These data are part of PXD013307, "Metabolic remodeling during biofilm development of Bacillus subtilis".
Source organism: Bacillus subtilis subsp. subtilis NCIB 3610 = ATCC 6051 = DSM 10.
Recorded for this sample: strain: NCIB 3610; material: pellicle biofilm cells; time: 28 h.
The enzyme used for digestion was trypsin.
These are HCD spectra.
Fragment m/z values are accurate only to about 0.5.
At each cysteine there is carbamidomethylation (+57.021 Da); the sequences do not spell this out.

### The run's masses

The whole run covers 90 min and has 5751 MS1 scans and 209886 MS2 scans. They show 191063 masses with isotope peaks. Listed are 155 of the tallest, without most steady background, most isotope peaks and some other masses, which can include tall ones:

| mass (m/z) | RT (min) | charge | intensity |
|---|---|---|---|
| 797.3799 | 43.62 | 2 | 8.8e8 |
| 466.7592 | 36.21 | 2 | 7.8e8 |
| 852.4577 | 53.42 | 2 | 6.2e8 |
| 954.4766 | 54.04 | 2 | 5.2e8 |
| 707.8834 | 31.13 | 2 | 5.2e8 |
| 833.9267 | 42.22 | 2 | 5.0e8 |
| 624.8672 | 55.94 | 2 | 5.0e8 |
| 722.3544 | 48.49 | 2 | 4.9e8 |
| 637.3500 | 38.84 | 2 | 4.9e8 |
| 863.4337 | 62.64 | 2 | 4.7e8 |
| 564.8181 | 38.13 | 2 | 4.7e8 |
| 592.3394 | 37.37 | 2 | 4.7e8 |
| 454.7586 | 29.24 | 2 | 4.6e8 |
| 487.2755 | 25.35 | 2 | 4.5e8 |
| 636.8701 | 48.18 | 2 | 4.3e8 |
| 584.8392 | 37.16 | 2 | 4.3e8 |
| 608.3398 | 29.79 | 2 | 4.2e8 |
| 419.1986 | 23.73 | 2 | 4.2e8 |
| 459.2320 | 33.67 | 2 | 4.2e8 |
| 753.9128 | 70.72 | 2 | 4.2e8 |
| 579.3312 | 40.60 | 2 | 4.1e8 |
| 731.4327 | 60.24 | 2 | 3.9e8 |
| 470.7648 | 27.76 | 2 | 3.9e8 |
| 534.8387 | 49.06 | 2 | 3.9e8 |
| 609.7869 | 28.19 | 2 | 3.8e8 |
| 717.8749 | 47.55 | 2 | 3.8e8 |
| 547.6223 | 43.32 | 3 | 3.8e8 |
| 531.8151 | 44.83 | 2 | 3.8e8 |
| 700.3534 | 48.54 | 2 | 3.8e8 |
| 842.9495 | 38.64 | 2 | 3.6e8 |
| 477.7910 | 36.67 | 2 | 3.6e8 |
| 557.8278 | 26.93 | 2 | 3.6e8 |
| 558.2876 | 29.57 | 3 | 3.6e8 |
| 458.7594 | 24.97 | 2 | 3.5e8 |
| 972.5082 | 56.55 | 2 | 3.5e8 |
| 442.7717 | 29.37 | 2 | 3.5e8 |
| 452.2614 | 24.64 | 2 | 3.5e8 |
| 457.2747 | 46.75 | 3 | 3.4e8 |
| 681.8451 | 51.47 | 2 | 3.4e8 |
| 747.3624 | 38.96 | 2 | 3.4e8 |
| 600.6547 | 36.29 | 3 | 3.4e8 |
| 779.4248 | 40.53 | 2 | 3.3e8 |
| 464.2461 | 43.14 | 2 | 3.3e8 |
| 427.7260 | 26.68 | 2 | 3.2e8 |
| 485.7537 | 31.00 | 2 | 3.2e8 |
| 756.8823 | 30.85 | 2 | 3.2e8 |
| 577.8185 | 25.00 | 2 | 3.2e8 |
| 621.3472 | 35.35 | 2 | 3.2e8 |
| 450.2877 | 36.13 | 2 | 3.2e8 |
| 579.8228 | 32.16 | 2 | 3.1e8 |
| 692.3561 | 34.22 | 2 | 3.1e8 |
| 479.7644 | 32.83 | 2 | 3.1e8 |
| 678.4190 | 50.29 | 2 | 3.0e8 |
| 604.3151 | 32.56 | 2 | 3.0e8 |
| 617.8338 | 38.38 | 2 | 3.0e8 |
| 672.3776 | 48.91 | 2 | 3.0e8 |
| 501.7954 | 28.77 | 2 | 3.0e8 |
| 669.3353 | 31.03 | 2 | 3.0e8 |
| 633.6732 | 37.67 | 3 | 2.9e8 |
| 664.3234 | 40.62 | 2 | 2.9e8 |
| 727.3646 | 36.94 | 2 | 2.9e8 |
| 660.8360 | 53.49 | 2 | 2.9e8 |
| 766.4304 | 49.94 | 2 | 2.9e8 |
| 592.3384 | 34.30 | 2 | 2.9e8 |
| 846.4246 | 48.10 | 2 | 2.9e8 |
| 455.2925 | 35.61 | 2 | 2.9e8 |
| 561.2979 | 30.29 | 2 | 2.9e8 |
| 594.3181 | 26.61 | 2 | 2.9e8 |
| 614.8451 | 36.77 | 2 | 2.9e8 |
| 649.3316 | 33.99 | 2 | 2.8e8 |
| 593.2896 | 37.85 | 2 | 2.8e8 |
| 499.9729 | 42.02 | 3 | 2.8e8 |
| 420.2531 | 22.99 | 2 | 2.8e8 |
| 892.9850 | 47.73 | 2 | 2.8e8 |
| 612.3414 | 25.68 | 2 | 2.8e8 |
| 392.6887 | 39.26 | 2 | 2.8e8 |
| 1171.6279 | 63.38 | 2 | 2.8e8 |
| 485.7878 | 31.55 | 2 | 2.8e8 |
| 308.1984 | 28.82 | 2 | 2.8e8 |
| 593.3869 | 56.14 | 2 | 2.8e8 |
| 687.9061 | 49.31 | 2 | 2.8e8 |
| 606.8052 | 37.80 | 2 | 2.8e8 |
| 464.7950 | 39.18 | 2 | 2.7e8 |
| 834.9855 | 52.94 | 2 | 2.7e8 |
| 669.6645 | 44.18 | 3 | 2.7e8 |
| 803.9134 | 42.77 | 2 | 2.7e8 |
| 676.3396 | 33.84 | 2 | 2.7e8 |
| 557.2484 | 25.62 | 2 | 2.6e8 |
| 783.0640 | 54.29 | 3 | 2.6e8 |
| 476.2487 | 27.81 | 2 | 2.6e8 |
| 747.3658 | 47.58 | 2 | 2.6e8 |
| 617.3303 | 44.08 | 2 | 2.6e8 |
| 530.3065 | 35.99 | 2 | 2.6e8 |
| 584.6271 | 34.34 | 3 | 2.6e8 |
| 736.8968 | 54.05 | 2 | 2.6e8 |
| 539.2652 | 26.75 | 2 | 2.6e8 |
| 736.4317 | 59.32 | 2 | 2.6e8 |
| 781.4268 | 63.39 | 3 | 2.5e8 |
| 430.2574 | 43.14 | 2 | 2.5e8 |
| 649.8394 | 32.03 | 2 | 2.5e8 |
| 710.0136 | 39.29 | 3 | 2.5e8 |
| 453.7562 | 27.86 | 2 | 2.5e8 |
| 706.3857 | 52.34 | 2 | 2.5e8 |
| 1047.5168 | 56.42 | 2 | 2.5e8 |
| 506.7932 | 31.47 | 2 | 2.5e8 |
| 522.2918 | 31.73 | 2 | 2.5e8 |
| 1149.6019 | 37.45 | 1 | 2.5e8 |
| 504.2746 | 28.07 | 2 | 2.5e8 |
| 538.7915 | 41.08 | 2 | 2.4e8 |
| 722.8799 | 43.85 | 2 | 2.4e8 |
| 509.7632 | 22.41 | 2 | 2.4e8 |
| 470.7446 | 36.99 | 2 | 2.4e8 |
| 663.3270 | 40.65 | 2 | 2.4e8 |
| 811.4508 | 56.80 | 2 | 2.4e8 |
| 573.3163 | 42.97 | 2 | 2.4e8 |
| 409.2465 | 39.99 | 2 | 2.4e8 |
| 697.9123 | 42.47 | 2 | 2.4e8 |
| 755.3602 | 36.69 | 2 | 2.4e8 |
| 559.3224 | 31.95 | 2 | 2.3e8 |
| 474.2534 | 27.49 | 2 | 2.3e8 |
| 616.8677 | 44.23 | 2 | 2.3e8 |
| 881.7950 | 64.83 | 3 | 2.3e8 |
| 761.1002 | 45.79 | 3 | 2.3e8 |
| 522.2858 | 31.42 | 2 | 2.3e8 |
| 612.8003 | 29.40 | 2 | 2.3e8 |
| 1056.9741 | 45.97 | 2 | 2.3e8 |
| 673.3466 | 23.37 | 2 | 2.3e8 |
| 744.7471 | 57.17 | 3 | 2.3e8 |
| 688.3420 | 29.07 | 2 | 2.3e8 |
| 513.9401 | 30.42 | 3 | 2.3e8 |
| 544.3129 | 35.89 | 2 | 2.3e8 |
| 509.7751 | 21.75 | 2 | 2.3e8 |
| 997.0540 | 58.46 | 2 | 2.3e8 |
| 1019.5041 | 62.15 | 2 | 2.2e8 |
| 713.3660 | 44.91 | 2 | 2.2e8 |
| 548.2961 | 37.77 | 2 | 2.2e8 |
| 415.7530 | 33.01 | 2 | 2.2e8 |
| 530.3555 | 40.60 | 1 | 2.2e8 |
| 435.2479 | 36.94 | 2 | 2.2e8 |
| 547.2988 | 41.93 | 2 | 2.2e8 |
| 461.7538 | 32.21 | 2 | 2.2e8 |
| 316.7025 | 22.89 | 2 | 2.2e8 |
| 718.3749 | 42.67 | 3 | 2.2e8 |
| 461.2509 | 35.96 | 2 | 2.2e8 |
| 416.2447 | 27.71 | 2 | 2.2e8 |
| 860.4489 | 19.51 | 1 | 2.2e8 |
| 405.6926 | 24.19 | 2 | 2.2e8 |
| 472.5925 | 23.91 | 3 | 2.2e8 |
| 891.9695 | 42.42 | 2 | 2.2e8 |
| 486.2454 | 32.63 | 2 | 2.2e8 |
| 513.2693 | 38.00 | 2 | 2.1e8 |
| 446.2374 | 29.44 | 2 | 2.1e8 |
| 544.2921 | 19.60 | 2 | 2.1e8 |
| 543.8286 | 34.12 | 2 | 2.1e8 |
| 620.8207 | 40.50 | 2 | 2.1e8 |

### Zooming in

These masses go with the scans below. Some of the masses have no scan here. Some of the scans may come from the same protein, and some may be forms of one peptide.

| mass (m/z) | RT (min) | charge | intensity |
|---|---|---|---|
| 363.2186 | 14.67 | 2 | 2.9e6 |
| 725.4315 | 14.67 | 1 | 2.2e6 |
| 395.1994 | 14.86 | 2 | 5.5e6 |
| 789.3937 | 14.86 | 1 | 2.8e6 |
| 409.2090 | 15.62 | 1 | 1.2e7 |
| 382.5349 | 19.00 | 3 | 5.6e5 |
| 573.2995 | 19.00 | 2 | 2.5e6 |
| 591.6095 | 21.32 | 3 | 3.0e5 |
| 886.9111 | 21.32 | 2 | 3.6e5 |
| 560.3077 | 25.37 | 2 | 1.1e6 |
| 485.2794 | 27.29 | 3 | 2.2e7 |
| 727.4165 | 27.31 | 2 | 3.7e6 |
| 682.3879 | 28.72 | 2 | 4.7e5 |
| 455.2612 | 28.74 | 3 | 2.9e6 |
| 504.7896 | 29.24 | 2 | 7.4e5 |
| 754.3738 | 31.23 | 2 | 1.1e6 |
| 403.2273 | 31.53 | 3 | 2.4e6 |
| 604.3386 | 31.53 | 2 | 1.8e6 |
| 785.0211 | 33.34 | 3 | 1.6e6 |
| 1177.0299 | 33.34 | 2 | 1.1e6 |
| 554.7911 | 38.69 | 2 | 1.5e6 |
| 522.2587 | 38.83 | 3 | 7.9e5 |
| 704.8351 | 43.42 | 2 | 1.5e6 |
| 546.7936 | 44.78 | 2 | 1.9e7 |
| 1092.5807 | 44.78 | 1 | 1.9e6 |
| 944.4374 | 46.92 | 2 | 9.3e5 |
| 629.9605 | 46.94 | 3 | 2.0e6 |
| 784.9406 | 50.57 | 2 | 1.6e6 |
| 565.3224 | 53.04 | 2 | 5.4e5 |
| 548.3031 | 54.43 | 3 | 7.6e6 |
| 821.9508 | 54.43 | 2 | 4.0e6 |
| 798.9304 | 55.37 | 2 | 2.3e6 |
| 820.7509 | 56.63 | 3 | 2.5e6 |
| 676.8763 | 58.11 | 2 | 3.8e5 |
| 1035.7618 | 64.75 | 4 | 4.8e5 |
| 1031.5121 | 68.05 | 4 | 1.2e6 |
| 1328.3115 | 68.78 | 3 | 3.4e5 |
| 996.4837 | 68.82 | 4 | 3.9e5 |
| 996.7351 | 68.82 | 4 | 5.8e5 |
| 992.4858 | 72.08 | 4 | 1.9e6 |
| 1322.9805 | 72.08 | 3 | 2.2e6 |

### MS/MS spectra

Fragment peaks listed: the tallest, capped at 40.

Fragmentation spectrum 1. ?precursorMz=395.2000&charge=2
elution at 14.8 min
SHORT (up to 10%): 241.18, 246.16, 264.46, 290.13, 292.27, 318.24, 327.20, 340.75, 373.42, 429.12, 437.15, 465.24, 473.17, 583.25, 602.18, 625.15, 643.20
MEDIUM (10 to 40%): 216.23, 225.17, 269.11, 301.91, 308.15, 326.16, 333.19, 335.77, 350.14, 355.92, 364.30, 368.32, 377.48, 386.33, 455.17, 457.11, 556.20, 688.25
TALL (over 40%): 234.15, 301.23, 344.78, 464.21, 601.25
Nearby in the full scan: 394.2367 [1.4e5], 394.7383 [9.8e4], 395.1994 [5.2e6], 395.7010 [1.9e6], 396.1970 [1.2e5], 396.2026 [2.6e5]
Best candidate: TSHMVSK (confident)
Ions assigned: 234.15 is y(2), 333.19 is y(3), 464.21 is y(4), 601.25 is y(5), 301.23 is y(5)^2+, 688.25 is y(6), 344.78 is y(6)^2+, 326.16 is b(3), 457.11 is b(4), 556.20 is b(5), 643.20 is b(6), 583.25 is y(5)-H2O, 308.15 is b(3)-H2O, 625.15 is b(6)-H2O, 429.12 is a(4), 386.33 is p-H2O^2+, 465.24 is y(4) M+1, 602.18 is y(5) M+1

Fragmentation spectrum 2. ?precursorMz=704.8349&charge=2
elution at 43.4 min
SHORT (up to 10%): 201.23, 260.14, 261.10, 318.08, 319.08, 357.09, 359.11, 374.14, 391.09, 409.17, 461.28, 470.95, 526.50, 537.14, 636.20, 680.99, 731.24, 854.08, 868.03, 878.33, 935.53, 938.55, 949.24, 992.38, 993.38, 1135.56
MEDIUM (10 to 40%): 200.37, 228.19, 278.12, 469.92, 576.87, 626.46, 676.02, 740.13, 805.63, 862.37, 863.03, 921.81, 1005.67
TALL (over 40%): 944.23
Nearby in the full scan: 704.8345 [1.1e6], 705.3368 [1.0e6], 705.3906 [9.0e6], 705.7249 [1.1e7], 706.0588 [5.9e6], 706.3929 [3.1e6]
Best candidate: GMEVGMIEQTWK (probable)
Ions assigned: 935.53 is y(7), 992.38 is y(8), 318.08 is b(3)

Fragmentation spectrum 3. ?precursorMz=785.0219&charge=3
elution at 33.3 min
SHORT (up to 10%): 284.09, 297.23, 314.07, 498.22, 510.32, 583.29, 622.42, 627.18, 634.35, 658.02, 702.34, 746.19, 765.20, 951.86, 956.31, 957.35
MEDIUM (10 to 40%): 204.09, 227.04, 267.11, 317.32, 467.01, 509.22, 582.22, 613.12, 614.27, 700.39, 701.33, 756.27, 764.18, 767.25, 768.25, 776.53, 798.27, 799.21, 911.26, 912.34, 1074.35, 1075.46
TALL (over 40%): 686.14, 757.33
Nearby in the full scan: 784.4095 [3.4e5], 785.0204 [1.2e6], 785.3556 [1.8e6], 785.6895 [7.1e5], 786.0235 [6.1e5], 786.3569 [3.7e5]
Best candidate: HEIEPASPESTTYITDDYER (probable)
Ions assigned: 467.01 is y(3), 582.22 is y(4), 798.27 is y(6), 911.26 is y(7), 1074.35 is y(8), 267.11 is b(2), 509.22 is b(4), 764.18 is b(7), 746.19 is b(7)-H2O, 765.20 is b(7) M+1, 799.21 is y(6) M+1, 912.34 is y(7) M+1

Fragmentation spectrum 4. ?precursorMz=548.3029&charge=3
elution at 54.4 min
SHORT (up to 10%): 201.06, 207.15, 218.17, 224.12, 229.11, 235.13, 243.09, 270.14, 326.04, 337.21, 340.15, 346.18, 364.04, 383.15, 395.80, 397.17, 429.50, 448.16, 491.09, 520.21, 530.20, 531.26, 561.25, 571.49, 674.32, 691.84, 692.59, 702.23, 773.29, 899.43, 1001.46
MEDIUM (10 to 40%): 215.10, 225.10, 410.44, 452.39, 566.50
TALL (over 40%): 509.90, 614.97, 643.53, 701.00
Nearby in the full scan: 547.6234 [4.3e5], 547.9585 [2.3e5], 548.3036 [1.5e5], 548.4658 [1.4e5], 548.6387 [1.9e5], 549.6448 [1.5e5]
Best candidate: EIDGPIDIVNVFRR (confident)
Ions assigned: 346.18 is y(5)^2+, 395.80 is y(6)^2+, 452.39 is y(7)^2+, 509.90 is y(8)^2+, 566.50 is y(9)^2+, 614.97 is y(10)^2+, 410.44 is y(10)^3+, 643.53 is y(11)^2+, 701.00 is y(12)^2+, 243.09 is b(2), 674.32 is y(5)-NH3, 691.84 is y(12)-H2O^2+, 225.10 is b(2)-H2O, 340.15 is b(3)-H2O, 397.17 is b(4)-H2O, 215.10 is a(2)

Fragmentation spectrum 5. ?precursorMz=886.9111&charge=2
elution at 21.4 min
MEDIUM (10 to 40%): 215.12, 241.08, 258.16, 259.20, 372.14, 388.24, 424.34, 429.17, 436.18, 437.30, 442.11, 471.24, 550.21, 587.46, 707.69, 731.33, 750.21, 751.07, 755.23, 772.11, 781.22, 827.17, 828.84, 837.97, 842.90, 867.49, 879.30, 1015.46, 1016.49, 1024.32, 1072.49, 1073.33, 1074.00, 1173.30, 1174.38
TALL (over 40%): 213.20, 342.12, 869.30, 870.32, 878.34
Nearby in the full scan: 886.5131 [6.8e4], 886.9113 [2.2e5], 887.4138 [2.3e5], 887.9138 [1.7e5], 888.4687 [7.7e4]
Best candidate: VLEEETGHQSLNCEK (confident)
Ions assigned: 436.18 is y(3), 550.21 is y(4), 750.21 is y(6), 878.34 is y(7), 1015.46 is y(8), 1072.49 is y(9), 587.46 is y(10)^2+, 213.20 is b(2), 342.12 is b(3), 471.24 is b(4), 258.16 is y(2)-H2O, 879.30 is y(7) M+1

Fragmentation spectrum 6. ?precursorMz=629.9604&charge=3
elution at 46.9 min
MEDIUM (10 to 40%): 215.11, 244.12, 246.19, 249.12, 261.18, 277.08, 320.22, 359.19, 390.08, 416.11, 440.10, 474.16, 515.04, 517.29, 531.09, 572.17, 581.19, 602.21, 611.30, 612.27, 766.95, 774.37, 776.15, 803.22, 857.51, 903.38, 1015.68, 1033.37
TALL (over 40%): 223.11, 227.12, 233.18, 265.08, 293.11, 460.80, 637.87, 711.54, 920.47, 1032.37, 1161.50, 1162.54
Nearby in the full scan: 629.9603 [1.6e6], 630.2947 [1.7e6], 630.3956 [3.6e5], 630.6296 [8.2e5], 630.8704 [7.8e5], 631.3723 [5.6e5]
Best candidate: SSYEFIEEEYHDIVK (confident)
Ions assigned: 246.19 is y(2), 359.19 is y(3), 474.16 is y(4), 611.30 is y(5), 774.37 is y(6), 903.38 is y(7), 1032.37 is y(8), 1161.50 is y(9), 581.19 is y(9)^2+, 637.87 is y(10)^2+, 711.54 is y(11)^2+, 776.15 is y(12)^2+, 857.51 is y(13)^2+, 766.95 is y(12)-H2O^2+, 572.17 is y(13)^3+ or y(9)-H2O^2+, 1033.37 is y(8) M+1, 1162.54 is y(9) M+1

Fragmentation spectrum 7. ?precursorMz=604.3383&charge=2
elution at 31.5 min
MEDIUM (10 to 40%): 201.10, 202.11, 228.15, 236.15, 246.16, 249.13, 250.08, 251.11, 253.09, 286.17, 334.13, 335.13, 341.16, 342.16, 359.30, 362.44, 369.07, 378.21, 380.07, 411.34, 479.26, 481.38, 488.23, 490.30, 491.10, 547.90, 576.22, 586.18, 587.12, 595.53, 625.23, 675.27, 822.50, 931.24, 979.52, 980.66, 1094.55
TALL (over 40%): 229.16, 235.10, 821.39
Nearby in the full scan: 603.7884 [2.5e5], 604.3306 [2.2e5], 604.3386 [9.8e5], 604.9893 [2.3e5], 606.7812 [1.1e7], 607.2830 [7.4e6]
Best candidate: LDGTPVHLEVK (confident)
Ions assigned: 246.16 is y(2), 488.23 is y(4), 625.23 is y(5), 821.39 is y(7), 411.34 is y(7)^2+, 979.52 is y(9), 490.30 is y(9)^2+, 1094.55 is y(10), 547.90 is y(10)^2+, 229.16 is b(2), 286.17 is b(3), 228.15 is y(2)-H2O, 369.07 is b(4)-H2O, 201.10 is a(2), 359.30 is a(4), 595.53 is p-H2O^2+, 822.50 is y(7) M+1, 980.66 is y(9) M+1

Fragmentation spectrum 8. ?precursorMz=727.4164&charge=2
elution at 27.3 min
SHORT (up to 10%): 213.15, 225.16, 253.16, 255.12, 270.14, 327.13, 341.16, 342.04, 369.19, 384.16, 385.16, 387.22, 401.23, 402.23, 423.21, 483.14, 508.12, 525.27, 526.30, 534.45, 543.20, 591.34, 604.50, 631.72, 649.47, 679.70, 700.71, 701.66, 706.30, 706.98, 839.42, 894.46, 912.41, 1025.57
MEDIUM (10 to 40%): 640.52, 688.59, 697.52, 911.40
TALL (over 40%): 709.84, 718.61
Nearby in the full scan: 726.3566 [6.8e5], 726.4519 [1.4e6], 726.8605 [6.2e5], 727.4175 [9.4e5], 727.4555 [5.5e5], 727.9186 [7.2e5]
Best candidate: RIAVVGLSDRPDR (confident)
Ions assigned: 387.22 is y(3), 543.20 is y(4), 649.47 is y(12)^2+, 341.16 is b(3), 911.40 is b(9), 369.19 is y(3)-H2O, 525.27 is y(4)-H2O, 253.16 is b(2)-NH3, 894.46 is b(9)-NH3, 640.52 is b(12)^2+ or y(12)-H2O^2+, 718.61 is p-H2O^2+, 912.41 is b(9) M+1

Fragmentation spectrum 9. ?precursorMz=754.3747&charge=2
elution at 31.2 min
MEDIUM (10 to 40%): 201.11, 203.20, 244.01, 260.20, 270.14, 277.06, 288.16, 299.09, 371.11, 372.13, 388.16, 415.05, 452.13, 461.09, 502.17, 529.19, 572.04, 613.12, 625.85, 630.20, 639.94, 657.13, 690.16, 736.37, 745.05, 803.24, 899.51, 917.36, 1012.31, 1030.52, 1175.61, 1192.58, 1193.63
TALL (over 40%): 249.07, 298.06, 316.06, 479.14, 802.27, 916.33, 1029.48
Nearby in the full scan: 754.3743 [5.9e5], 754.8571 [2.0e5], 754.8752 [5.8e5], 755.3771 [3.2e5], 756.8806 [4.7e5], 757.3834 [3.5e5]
Best candidate: DSIYINGDQNQLK (confident)
Ions assigned: 260.20 is y(2), 388.16 is y(3), 502.17 is y(4), 630.20 is y(5), 802.27 is y(7), 916.33 is y(8), 1029.48 is y(9), 1192.58 is y(10), 316.06 is b(3), 479.14 is b(4), 371.11 is y(3)-NH3, 298.06 is b(3)-H2O, 461.09 is b(4)-H2O, 288.16 is a(3), 803.24 is y(7) M+1, 917.36 is y(8) M+1, 1030.52 is y(9) M+1, 1193.63 is y(10) M+1

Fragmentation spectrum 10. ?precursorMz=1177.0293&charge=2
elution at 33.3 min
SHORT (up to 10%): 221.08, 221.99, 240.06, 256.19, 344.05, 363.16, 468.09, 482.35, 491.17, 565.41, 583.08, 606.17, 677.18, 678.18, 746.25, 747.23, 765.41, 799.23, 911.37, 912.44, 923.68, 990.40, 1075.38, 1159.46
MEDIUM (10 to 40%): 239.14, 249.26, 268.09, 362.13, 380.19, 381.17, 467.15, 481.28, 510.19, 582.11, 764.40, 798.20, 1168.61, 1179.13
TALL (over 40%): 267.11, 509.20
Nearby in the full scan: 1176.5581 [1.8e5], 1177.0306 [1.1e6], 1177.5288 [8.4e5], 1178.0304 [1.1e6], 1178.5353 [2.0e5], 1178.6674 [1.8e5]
Same neutral mass as scan 3, at another charge and at about the same time. Shared peaks include scan 3's b(2), b(4), b(7), y(3), y(4), y(6) and y(7).
Best candidate: HEIEPASPESTTYITDDYER (confident)
Ions assigned: 467.15 is y(3), 582.11 is y(4), 798.20 is y(6), 911.37 is y(7), 267.11 is b(2), 380.19 is b(3), 509.20 is b(4), 606.17 is b(5), 677.18 is b(6), 764.40 is b(7), 990.40 is b(9), 362.13 is b(3)-H2O, 491.17 is b(4)-H2O, 746.25 is b(7)-H2O, 239.14 is a(2), 481.28 is a(4), 363.16 is b(3)-H2O M+1, 381.17 is b(3) M+1, 468.09 is y(3) M+1, 510.19 is b(4) M+1, 583.08 is y(4) M+1, 678.18 is b(6) M+1, 747.23 is b(7)-H2O M+1, 765.41 is b(7) M+1, 799.23 is y(6) M+1, 912.44 is y(7) M+1

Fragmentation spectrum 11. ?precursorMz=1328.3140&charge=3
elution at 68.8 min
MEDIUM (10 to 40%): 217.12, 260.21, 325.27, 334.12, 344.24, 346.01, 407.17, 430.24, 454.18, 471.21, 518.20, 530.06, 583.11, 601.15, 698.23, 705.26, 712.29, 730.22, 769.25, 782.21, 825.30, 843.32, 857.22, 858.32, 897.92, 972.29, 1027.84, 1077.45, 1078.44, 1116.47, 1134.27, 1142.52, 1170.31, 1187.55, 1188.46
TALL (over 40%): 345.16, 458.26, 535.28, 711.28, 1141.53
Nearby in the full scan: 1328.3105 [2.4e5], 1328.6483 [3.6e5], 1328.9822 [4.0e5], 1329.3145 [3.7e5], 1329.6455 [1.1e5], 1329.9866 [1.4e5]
Best candidate: SEQLPGVAEEFLETDAPVFWAQQGLVNEEAYQM(ox)LK (probable)
Ions assigned: 260.21 is y(2), 407.17 is y(3), 535.28 is y(4), 698.23 is y(5), 769.25 is y(6), 1141.53 is y(9), 1134.27 is y(19)^2+, 217.12 is b(2), 345.16 is b(3), 458.26 is b(4), 711.28 is b(7), 1187.55 is b(11), 518.20 is y(4)-NH3, 430.24 is a(4), 712.29 is b(7) M+1, 1142.52 is y(9) M+1

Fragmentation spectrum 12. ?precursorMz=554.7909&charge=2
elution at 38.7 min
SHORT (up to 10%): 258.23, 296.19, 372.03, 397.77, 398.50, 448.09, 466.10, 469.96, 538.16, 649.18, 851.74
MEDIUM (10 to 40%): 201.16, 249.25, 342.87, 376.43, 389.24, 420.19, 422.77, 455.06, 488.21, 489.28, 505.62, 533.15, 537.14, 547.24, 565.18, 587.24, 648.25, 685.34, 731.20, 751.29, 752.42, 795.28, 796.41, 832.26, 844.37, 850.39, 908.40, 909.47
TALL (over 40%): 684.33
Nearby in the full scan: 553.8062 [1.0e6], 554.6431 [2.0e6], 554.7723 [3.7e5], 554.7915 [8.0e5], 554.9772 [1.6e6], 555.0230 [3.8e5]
Best candidate: TVIM(ox)DLCIK (confident)
Ions assigned: 420.19 is y(3), 533.15 is y(4), 648.25 is y(5), 795.28 is y(6), 908.40 is y(7), 455.06 is y(7)^2+, 201.16 is b(2), 258.23 is y(4)-H2O^2+, 296.19 is b(3)-H2O, 649.18 is y(5) M+1, 796.41 is y(6) M+1, 909.47 is y(7) M+1

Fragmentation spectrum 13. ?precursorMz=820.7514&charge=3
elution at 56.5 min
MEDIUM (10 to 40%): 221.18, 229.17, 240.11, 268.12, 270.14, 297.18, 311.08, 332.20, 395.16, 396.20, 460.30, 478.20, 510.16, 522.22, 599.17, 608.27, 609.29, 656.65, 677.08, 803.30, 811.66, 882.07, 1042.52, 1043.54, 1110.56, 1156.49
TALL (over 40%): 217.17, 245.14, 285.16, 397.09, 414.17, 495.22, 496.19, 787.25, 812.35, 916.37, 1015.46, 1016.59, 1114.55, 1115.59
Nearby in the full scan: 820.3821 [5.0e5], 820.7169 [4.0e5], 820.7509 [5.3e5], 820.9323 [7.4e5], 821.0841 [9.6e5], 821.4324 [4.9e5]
Best candidate: AM(ox)QDAGYEIIPVNPTIDEALGVK (possible)
Ions assigned: 1042.52 is y(10), 522.22 is y(10)^2+, 1156.49 is y(11), 677.08 is y(13)^2+, 229.17 is y(2)-NH3, 285.16 is y(3)-H2O, 1043.54 is y(10) M+1

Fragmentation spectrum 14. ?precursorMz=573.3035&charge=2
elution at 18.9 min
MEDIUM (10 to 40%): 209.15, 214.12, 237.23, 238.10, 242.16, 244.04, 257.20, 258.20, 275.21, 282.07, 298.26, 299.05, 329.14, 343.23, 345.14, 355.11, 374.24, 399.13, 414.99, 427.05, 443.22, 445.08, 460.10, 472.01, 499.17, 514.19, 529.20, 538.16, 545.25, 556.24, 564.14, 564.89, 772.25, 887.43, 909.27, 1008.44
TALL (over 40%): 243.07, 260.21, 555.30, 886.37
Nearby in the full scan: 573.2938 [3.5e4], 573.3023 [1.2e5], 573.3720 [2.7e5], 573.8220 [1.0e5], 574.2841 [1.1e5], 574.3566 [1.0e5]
Best candidate: MQNPSKAEIK (probable)
Ions assigned: 460.10 is y(4), 772.25 is y(7), 374.24 is b(3), 243.07 is b(2)-NH3, 242.16 is b(2)-H2O or y(2)-H2O, 260.21 is y(2) or b(2), 443.22 is a(4) or y(4)-NH3, 886.37 is y(8) or b(8), 564.14 is p-H2O^2+

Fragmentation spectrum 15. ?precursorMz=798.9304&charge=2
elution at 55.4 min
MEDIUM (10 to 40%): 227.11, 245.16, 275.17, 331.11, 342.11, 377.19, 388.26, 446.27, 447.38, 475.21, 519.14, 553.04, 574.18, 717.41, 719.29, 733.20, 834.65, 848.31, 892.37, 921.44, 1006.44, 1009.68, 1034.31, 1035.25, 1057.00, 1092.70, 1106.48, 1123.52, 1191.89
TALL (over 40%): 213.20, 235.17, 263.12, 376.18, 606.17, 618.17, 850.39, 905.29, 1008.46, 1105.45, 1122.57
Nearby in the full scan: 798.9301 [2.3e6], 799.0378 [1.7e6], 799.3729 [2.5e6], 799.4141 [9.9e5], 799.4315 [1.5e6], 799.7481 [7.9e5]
Best candidate: IVYVNSAMLSMLGAK (confident)
Ions assigned: 275.17 is y(3), 388.26 is y(4), 519.14 is y(5), 606.17 is y(6), 719.29 is y(7), 850.39 is y(8), 921.44 is y(9), 1008.46 is y(10), 1122.57 is y(11), 213.20 is b(2), 376.18 is b(3), 475.21 is b(4), 377.19 is b(3) M+1, 1123.52 is y(11) M+1

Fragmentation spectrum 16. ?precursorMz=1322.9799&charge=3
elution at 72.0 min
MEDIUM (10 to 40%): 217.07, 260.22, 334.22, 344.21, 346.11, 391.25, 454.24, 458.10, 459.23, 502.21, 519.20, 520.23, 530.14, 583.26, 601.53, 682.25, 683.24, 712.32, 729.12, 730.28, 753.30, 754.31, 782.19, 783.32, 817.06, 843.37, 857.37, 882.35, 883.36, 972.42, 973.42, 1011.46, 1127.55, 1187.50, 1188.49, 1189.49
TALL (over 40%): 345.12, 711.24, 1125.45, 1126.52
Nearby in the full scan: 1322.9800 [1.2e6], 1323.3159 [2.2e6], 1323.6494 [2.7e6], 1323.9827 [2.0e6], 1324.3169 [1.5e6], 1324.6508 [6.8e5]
Compared with scan 11, this peptide measures about 16.00 Da lighter. The peaks in common include scan 11's b(2), b(3), b(4), b(7) and b(11). Shifted by that mass: that scan's y(3) to 391.25, y(4) to 519.20, y(5) to 682.25, y(6) to 753.30, y(9) to 1125.45.
Best candidate: SEQLPGVAEEFLETDAPVFWAQQGLVNEEAYQMLK (probable)
Ions assigned: 391.25 is y(3), 519.20 is y(4), 682.25 is y(5), 753.30 is y(6), 882.35 is y(7), 1011.46 is y(8), 1125.45 is y(9), 1126.52 is y(19)^2+, 217.07 is b(2), 345.12 is b(3), 458.10 is b(4), 711.24 is b(7), 782.19 is b(8), 1187.50 is b(11), 502.21 is y(4)-NH3, 260.22 is y(2) or y(4)^2+, 459.23 is b(4) M+1, 520.23 is y(4) M+1, 712.32 is b(7) M+1, 754.31 is y(6) M+1, 883.36 is y(7) M+1

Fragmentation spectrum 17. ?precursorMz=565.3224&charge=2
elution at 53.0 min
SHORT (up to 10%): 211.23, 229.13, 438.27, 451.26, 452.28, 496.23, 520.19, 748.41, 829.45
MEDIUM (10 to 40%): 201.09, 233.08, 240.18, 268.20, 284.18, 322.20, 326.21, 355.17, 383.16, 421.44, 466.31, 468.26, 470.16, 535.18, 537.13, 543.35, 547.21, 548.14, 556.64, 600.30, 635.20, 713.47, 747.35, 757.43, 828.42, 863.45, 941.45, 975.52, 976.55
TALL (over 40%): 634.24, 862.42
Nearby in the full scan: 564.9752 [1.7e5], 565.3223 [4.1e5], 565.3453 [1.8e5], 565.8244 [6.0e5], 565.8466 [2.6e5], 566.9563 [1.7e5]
Best candidate: GPIDIVNVFR (confident)
Ions assigned: 322.20 is y(2), 421.44 is y(3), 535.18 is y(4), 634.24 is y(5), 747.35 is y(6), 862.42 is y(7), 975.52 is y(8), 268.20 is b(3), 383.16 is b(4), 496.23 is b(5), 240.18 is a(3), 355.17 is a(4), 635.20 is y(5) M+1, 748.41 is y(6) M+1, 863.45 is y(7) M+1, 976.55 is y(8) M+1

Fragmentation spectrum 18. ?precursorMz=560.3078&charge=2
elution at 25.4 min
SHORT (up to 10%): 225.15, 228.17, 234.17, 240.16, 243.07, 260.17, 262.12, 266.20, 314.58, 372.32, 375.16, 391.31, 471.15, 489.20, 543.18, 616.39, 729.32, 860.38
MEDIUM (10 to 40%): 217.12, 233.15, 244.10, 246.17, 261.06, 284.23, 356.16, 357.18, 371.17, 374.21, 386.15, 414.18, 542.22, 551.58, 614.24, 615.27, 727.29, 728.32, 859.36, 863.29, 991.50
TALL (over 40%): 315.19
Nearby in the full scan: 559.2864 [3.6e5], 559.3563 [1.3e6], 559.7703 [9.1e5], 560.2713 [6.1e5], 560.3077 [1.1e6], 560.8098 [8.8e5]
Best candidate: KQTEELMLK (confident)
Ions assigned: 260.17 is y(2), 391.31 is y(3), 863.29 is y(7), 991.50 is y(8), 243.07 is y(2)-NH3, 374.21 is y(3)-NH3, 240.16 is b(2)-NH3, 551.58 is p-H2O^2+, 375.16 is y(3)-NH3 M+1

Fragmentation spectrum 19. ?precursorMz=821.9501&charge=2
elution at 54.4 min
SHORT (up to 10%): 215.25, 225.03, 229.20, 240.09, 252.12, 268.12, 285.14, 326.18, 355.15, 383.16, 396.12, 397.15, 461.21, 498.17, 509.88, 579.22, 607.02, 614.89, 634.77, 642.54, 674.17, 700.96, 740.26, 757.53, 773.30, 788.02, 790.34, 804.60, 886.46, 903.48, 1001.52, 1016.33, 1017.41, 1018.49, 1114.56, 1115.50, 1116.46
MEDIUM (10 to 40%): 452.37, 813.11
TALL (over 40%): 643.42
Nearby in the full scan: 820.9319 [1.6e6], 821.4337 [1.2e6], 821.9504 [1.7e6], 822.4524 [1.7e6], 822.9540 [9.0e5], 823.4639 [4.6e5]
Same neutral mass as scan 4, in a different charge state and at about the same time. The peaks in common include that scan's y(7)^2+, y(8)^2+, y(10)^2+, y(11)^2+ and y(12)^2+.
Best candidate: EIDGPIDIVNVFRR (confident)
Ions assigned: 790.34 is y(6), 903.48 is y(7), 452.37 is y(7)^2+, 1018.49 is y(8), 509.88 is y(8)^2+, 614.89 is y(10)^2+, 643.42 is y(11)^2+, 700.96 is y(12)^2+, 757.53 is y(13)^2+, 740.26 is b(7), 461.21 is y(3)-NH3, 886.46 is y(7)-NH3, 1001.52 is y(8)-NH3, 1114.56 is y(9)-NH3, 225.03 is b(2)-H2O, 397.15 is b(4)-H2O, 215.25 is a(2), 813.11 is p-H2O^2+

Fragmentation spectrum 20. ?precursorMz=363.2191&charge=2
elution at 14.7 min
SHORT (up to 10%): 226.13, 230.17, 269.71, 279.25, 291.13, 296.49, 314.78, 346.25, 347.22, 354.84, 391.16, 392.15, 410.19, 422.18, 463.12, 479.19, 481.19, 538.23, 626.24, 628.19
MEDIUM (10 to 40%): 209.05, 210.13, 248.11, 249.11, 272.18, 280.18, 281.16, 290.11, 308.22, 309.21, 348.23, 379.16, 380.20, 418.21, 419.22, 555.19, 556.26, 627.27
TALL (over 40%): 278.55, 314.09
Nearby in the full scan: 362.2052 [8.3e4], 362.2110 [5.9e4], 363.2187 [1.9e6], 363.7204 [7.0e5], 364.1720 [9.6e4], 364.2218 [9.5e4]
Best candidate: VAHAVTK (confident)
Ions assigned: 248.11 is y(2), 347.22 is y(3), 418.21 is y(4), 555.19 is y(5), 278.55 is y(5)^2+, 626.24 is y(6), 314.09 is y(6)^2+, 308.22 is b(3), 379.16 is b(4), 230.17 is y(2)-H2O, 538.23 is y(5)-NH3, 290.11 is b(3)-H2O, 280.18 is a(3)

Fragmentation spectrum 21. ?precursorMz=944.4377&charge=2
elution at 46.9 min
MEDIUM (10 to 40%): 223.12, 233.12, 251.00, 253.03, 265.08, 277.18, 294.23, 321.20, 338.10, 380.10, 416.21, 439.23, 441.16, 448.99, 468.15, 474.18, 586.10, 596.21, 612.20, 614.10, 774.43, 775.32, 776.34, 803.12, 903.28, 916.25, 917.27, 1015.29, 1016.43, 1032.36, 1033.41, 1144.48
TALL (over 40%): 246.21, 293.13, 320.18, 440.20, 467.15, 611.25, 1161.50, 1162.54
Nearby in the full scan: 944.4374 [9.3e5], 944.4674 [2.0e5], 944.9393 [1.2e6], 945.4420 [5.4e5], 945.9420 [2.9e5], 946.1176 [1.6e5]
Same neutral mass as scan 6, in a different charge state and at about the same time. Recurring here: that scan's y(2), y(4), y(5), y(6), y(7), y(8) and y(9).
Best candidate: SSYEFIEEEYHDIVK (confident)
Ions assigned: 246.21 is y(2), 474.18 is y(4), 611.25 is y(5), 774.43 is y(6), 903.28 is y(7), 1032.36 is y(8), 1161.50 is y(9), 338.10 is b(3), 467.15 is b(4), 614.10 is b(5), 1015.29 is y(8)-NH3, 1144.48 is y(9)-NH3, 320.18 is b(3)-H2O, 448.99 is b(4)-H2O, 596.21 is b(5)-H2O, 439.23 is a(4), 586.10 is a(5), 468.15 is b(4) M+1

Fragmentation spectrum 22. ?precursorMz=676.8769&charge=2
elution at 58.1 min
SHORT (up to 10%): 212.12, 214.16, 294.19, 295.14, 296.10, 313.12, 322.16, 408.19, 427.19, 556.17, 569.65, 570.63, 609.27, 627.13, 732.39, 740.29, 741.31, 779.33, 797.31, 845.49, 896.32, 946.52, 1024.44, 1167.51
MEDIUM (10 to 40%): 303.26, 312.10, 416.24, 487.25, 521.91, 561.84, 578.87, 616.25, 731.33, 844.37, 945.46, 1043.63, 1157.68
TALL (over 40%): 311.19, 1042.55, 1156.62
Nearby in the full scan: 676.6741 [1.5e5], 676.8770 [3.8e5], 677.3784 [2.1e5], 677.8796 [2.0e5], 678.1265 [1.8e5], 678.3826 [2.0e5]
Best candidate: PVNPTIDEALGVK (confident)
Ions assigned: 303.26 is y(3), 416.24 is y(4), 487.25 is y(5), 616.25 is y(6), 731.33 is y(7), 844.37 is y(8), 945.46 is y(9), 1042.55 is y(10), 521.91 is y(10)^2+, 1156.62 is y(11), 578.87 is y(11)^2+, 311.19 is b(3), 408.19 is b(4), 1024.44 is y(10)-H2O, 294.19 is b(3)-NH3, 732.39 is y(7) M+1, 845.49 is y(8) M+1, 946.52 is y(9) M+1, 1043.63 is y(10) M+1, 1157.68 is y(11) M+1

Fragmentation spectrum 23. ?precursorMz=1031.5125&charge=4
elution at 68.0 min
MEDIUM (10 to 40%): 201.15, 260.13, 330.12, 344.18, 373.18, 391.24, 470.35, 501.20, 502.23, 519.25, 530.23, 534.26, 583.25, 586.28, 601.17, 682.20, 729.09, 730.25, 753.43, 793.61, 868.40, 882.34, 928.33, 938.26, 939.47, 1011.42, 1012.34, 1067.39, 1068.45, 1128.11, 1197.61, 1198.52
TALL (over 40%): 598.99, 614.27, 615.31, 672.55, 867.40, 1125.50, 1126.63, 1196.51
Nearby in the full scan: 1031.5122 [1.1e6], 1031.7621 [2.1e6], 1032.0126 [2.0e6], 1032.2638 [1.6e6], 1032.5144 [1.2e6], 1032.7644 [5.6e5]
Against scan 16, this peptide measures about 156.10 Da heavier. Recurring here: that scan's y(3), y(4), y(5), y(6), y(7), y(8) and y(9). Shifted by that mass: that scan's b(3) to 501.20 (b(4) here), b(4) to 614.27 (b(5) here), b(7) to 867.40 (b(8) here).
Best candidate: RSEQLPGVAEEFLETDAPVFWAQQGLVNEEAYQMLK (confident)
Ions assigned: 260.13 is y(2), 391.24 is y(3), 519.25 is y(4), 682.20 is y(5), 753.43 is y(6), 882.34 is y(7), 1011.42 is y(8), 1125.50 is y(9), 501.20 is b(4), 614.27 is b(5), 867.40 is b(8), 1067.39 is b(10), 534.26 is b(10)^2+, 1196.51 is b(11), 598.99 is b(11)^2+, 672.55 is b(12)^2+, 729.09 is b(13)^2+, 793.61 is b(14)^2+, 586.28 is a(5), 373.18 is b(3) or y(3)-H2O, 615.31 is b(5) M+1, 868.40 is b(8) M+1, 1197.61 is b(11) M+1

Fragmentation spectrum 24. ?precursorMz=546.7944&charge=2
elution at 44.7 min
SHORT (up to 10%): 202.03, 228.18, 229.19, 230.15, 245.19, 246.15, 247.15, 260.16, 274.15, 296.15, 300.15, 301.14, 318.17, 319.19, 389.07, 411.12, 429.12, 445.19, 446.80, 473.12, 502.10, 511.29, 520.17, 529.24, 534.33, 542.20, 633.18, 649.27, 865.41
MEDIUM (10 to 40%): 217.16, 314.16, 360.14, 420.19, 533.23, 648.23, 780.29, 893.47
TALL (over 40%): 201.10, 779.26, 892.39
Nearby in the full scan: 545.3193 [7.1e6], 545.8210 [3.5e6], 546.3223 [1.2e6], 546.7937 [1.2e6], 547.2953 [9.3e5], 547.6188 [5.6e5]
Compared with scan 12, the neutral mass is about 15.99 Da lighter. Recurring here: scan 12's b(2), y(3), y(4) and y(5). Shifted by that mass, divided by the ion's charge: that scan's y(6) to 779.26, y(7) to 892.39, y(7)^2+ to 446.80.
Best candidate: TVIMDLCIK (confident)
Ions assigned: 260.16 is y(2), 420.19 is y(3), 533.23 is y(4), 648.23 is y(5), 779.26 is y(6), 892.39 is y(7), 446.80 is y(7)^2+, 201.10 is b(2), 314.16 is b(3), 445.19 is b(4), 296.15 is b(3)-H2O, 542.20 is b(5)-H2O, 534.33 is y(4) M+1, 649.27 is y(5) M+1, 780.29 is y(6) M+1, 893.47 is y(7) M+1

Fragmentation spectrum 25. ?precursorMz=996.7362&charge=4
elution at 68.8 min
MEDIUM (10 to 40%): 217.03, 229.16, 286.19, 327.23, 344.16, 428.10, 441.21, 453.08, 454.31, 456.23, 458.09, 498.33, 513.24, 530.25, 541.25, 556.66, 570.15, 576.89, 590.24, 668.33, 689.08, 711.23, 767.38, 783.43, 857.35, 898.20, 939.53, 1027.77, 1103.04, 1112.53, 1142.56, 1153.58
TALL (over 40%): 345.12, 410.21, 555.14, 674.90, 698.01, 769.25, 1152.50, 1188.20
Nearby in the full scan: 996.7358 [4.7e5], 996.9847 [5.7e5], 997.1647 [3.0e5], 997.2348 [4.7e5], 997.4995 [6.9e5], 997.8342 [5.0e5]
Best candidate: SEQLPGVAEEFLETDAPVFWAQQGLVNEEAYQM(ox)LK at M+1 (likely) / SEQLPGVAEEFLETDAPVFWAQQGLVN(deam)EEAYQM(ox)LK (unlikely)
A deamidated peptide is hard to tell from a heavier isotope of the unmodified one.
Ions assigned (first sequence): 769.25 is y(6), 217.03 is b(2), 345.12 is b(3), 458.09 is b(4), 555.14 is b(5), 711.23 is b(7), 456.23 is b(9)^2+, 898.20 is y(7) or b(17)-H2O^2+

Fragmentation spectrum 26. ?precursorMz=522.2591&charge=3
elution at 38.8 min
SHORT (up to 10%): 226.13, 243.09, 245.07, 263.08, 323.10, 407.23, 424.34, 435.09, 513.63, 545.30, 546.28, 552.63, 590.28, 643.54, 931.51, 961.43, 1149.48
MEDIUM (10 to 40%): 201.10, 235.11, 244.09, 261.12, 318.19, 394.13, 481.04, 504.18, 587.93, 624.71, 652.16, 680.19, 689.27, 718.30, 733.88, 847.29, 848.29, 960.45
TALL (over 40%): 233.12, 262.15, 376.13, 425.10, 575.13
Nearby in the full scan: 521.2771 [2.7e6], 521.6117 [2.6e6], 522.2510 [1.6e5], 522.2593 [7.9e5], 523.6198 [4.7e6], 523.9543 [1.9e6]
Best candidate: GMEVGMIEQTWKR (confident)
Ions assigned: 590.28 is y(4), 960.45 is y(7), 481.04 is y(7)^2+, 575.13 is y(9)^2+, 624.71 is y(10)^2+, 689.27 is y(11)^2+, 318.19 is b(3), 424.34 is y(6)^2+ or b(8)^2+, 718.30 is y(5) or b(7), 847.29 is b(8) or y(6), 961.43 is y(7) M+1

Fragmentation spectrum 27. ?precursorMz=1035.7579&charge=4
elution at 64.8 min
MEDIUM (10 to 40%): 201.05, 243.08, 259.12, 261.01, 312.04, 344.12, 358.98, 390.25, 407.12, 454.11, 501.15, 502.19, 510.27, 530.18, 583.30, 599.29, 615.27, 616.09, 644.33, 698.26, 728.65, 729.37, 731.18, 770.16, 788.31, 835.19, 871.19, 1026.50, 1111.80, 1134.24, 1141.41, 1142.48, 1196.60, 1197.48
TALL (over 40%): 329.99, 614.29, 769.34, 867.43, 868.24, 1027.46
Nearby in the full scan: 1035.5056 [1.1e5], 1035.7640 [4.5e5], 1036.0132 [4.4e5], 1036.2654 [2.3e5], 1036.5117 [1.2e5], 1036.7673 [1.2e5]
Best candidate: RSEQLPGVAEEFLETDAPVFWAQQGLVN(deam)EEAYQM(ox)LK (possible) / RSEQLPGVAEEFLETDAPVFWAQQGLVNEEAYQM(ox)LK at M+1 (possible)
A deamidated peptide is hard to tell from a heavier isotope of the unmodified one.
Ions assigned (first sequence): 407.12 is y(3), 698.26 is y(5), 769.34 is y(6), 1027.46 is y(8), 1142.48 is y(9), 1134.24 is y(19)^2+, 501.15 is b(4), 614.29 is b(5), 867.43 is b(8), 1196.60 is b(11), 599.29 is b(11)^2+, 729.37 is b(13)^2+, 390.25 is y(3)-NH3, 1026.50 is b(19)-NH3^2+ or b(19)-H2O^2+, 615.27 is b(5) M+1, 770.16 is y(6) M+1, 868.24 is b(8) M+1, 1197.48 is b(11) M+1

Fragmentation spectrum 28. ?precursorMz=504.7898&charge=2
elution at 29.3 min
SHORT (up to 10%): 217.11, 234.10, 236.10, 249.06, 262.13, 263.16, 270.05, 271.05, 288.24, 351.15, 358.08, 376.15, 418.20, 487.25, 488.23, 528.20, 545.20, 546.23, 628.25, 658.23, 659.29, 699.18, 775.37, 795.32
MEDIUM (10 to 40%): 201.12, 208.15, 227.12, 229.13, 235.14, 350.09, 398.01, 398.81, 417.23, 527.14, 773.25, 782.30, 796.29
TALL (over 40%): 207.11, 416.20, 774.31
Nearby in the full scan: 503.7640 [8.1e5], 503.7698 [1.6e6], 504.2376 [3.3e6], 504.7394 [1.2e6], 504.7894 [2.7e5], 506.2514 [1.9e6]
Best candidate: no peptide assigned

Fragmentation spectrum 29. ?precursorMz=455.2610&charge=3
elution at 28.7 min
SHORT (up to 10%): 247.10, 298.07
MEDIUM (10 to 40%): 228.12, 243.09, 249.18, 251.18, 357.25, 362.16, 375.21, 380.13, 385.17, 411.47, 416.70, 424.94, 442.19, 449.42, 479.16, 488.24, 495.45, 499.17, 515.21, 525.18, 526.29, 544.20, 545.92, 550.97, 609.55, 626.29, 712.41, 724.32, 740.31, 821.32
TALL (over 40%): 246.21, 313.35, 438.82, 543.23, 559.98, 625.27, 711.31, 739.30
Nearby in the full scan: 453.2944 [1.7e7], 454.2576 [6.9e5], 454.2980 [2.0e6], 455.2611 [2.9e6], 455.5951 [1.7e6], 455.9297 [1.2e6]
Against scan 7, this peptide measures about 156.10 Da heavier. The peaks in common include that scan's y(2), y(4), y(5), y(7) and y(7)^2+. Moved by the same mass: that scan's b(2) to 385.17 (b(3) here), b(3) to 442.19 (b(4) here).
Best candidate: RLDGTPVHLEVK (confident)
Ions assigned: 246.21 is y(2), 375.21 is y(3), 488.24 is y(4), 625.27 is y(5), 313.35 is y(5)^2+, 724.32 is y(6), 821.32 is y(7), 411.47 is y(7)^2+, 385.17 is b(3), 442.19 is b(4), 543.23 is b(5), 739.30 is b(7), 438.82 is b(8)^2+, 495.45 is b(9)^2+, 559.98 is b(10)^2+, 609.55 is b(11)^2+, 228.12 is y(2)-H2O, 525.18 is b(5)-H2O, 550.97 is b(10)-H2O^2+, 515.21 is a(5), 357.25 is a(3) or y(3)-H2O, 449.42 is p-H2O^3+, 526.29 is b(5)-H2O M+1, 544.20 is b(5) M+1, 626.29 is y(5) M+1, 740.31 is b(7) M+1

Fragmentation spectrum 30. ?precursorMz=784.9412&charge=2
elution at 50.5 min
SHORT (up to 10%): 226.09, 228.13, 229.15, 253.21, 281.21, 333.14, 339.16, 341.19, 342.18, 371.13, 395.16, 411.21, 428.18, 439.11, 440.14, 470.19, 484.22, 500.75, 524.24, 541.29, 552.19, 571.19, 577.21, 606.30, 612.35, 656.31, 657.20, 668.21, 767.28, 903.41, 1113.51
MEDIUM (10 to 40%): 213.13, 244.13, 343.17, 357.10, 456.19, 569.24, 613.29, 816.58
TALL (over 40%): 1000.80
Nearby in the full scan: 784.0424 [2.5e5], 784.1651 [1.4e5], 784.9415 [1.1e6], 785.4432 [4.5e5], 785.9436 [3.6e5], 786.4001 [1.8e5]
Best candidate: LVENLPSPLCISVK (confident)
Ions assigned: 333.14 is y(3), 606.30 is y(5), 816.58 is y(7), 903.41 is y(8), 1000.80 is y(9), 500.75 is y(9)^2+, 1113.51 is y(10), 213.13 is b(2), 342.18 is b(3), 456.19 is b(4), 569.24 is b(5), 228.13 is y(2)-H2O, 439.11 is b(4)-NH3, 552.19 is b(5)-NH3, 541.29 is a(5)

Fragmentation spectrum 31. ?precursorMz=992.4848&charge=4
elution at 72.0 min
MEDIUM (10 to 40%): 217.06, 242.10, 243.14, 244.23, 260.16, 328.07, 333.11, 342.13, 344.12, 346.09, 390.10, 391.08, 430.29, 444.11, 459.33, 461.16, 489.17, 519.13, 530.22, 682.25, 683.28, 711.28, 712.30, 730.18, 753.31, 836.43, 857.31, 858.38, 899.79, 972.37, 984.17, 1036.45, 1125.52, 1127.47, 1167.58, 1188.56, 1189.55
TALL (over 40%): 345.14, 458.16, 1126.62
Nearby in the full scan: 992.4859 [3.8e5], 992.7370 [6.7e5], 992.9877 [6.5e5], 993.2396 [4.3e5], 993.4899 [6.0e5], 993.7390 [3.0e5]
The same neutral mass as scan 16, in a different charge state and at about the same time. The peaks in common include that scan's b(2), b(3), b(4), b(7), y(4), y(5), y(6) and y(9).
Best candidate: SEQLPGVAEEFLETDAPVFWAQQGLVNEEAYQMLK (probable)
Ions assigned: 260.16 is y(2), 519.13 is y(4), 682.25 is y(5), 753.31 is y(6), 1125.52 is y(9), 217.06 is b(2), 345.14 is b(3), 458.16 is b(4), 711.28 is b(7), 242.10 is y(2)-H2O, 328.07 is b(3)-NH3

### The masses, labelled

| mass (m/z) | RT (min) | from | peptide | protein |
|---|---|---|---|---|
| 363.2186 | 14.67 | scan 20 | VAHAVTK | yneT |
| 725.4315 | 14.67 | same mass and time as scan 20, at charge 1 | VAHAVTK | yneT |
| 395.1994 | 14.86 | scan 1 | TSHMVSK | yneT |
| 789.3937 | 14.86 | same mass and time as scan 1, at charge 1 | TSHMVSK | yneT |
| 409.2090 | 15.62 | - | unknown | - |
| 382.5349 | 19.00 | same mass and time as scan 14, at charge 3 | MQNPSKAEIK | yneT |
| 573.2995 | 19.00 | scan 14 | MQNPSKAEIK | yneT |
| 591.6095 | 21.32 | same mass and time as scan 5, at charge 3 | VLEEETGHQSLNCEK | kinA |
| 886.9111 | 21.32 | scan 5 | VLEEETGHQSLNCEK | kinA |
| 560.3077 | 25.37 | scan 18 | KQTEELMLK | kinA |
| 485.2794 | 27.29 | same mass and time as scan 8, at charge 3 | RIAVVGLSDRPDR | yneT |
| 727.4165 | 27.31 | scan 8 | RIAVVGLSDRPDR | yneT |
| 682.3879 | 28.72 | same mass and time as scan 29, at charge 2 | RLDGTPVHLEVK | kinA |
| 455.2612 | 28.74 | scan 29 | RLDGTPVHLEVK | kinA |
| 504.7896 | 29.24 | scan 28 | unknown | - |
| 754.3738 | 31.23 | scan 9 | DSIYINGDQNQLK | kinA |
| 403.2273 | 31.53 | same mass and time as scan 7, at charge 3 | LDGTPVHLEVK | kinA |
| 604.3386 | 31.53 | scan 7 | LDGTPVHLEVK | kinA |
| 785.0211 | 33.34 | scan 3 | HEIEPASPESTTYITDDYER | kinA |
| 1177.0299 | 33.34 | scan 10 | HEIEPASPESTTYITDDYER | kinA |
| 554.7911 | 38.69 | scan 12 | TVIM(ox)DLCIK | yneT |
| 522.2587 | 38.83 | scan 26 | GMEVGMIEQTWKR | kinA |
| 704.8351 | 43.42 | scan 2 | GMEVGMIEQTWK | kinA |
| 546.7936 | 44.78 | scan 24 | TVIMDLCIK | yneT |
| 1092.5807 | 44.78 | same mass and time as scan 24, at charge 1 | TVIMDLCIK | yneT |
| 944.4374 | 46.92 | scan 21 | SSYEFIEEEYHDIVK | kinA |
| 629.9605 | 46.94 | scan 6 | SSYEFIEEEYHDIVK | kinA |
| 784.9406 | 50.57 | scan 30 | LVENLPSPLCISVK | kinA |
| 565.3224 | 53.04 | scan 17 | GPIDIVNVFR | yneT |
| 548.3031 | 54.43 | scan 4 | EIDGPIDIVNVFRR | yneT |
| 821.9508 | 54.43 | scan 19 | EIDGPIDIVNVFRR | yneT |
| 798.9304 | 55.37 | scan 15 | IVYVNSAMLSMLGAK | kinA |
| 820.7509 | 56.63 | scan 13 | AM(ox)QDAGYEIIPVNPTIDEALGVK (uncertain) | yneT, if the peptide is right |
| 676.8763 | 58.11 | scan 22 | PVNPTIDEALGVK | yneT |
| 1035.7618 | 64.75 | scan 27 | RSEQLPGVAEEFLETDAPVFWAQQGLVN(deam)EEAYQM(ox)LK (only a guess) | yneT, if the peptide is right |
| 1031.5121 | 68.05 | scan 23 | RSEQLPGVAEEFLETDAPVFWAQQGLVNEEAYQMLK | yneT |
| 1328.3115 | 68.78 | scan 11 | SEQLPGVAEEFLETDAPVFWAQQGLVNEEAYQM(ox)LK | yneT |
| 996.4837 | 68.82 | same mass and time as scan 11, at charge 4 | SEQLPGVAEEFLETDAPVFWAQQGLVNEEAYQM(ox)LK | yneT |
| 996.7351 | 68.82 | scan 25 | SEQLPGVAEEFLETDAPVFWAQQGLVNEEAYQM(ox)LK at M+1 (uncertain) | yneT |
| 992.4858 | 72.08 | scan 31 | SEQLPGVAEEFLETDAPVFWAQQGLVNEEAYQMLK | yneT |
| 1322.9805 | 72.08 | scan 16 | SEQLPGVAEEFLETDAPVFWAQQGLVNEEAYQMLK | yneT |

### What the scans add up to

- Scans 1, 4, 8, 11, 12, 14, 16, 17, 19, 20, 22, 23, 24, 25 and 31: 10 peptides of Uncharacterized protein YneT (yneT, Q45065). These scans cover residues 1-10, 18-37, 48-60, 67-115 and 120-135 of its 135 residues. Scans 13 and 27 may belong here too.
- Scans 2, 3, 5, 6, 7, 9, 10, 15, 18, 21, 26, 29 and 30: 11 peptides of Sporulation kinase A (kinA, P16497). These scans cover residues 113-161, 164-178, 187-201, 210-233, 381-389 and 495-507 of its 606 residues.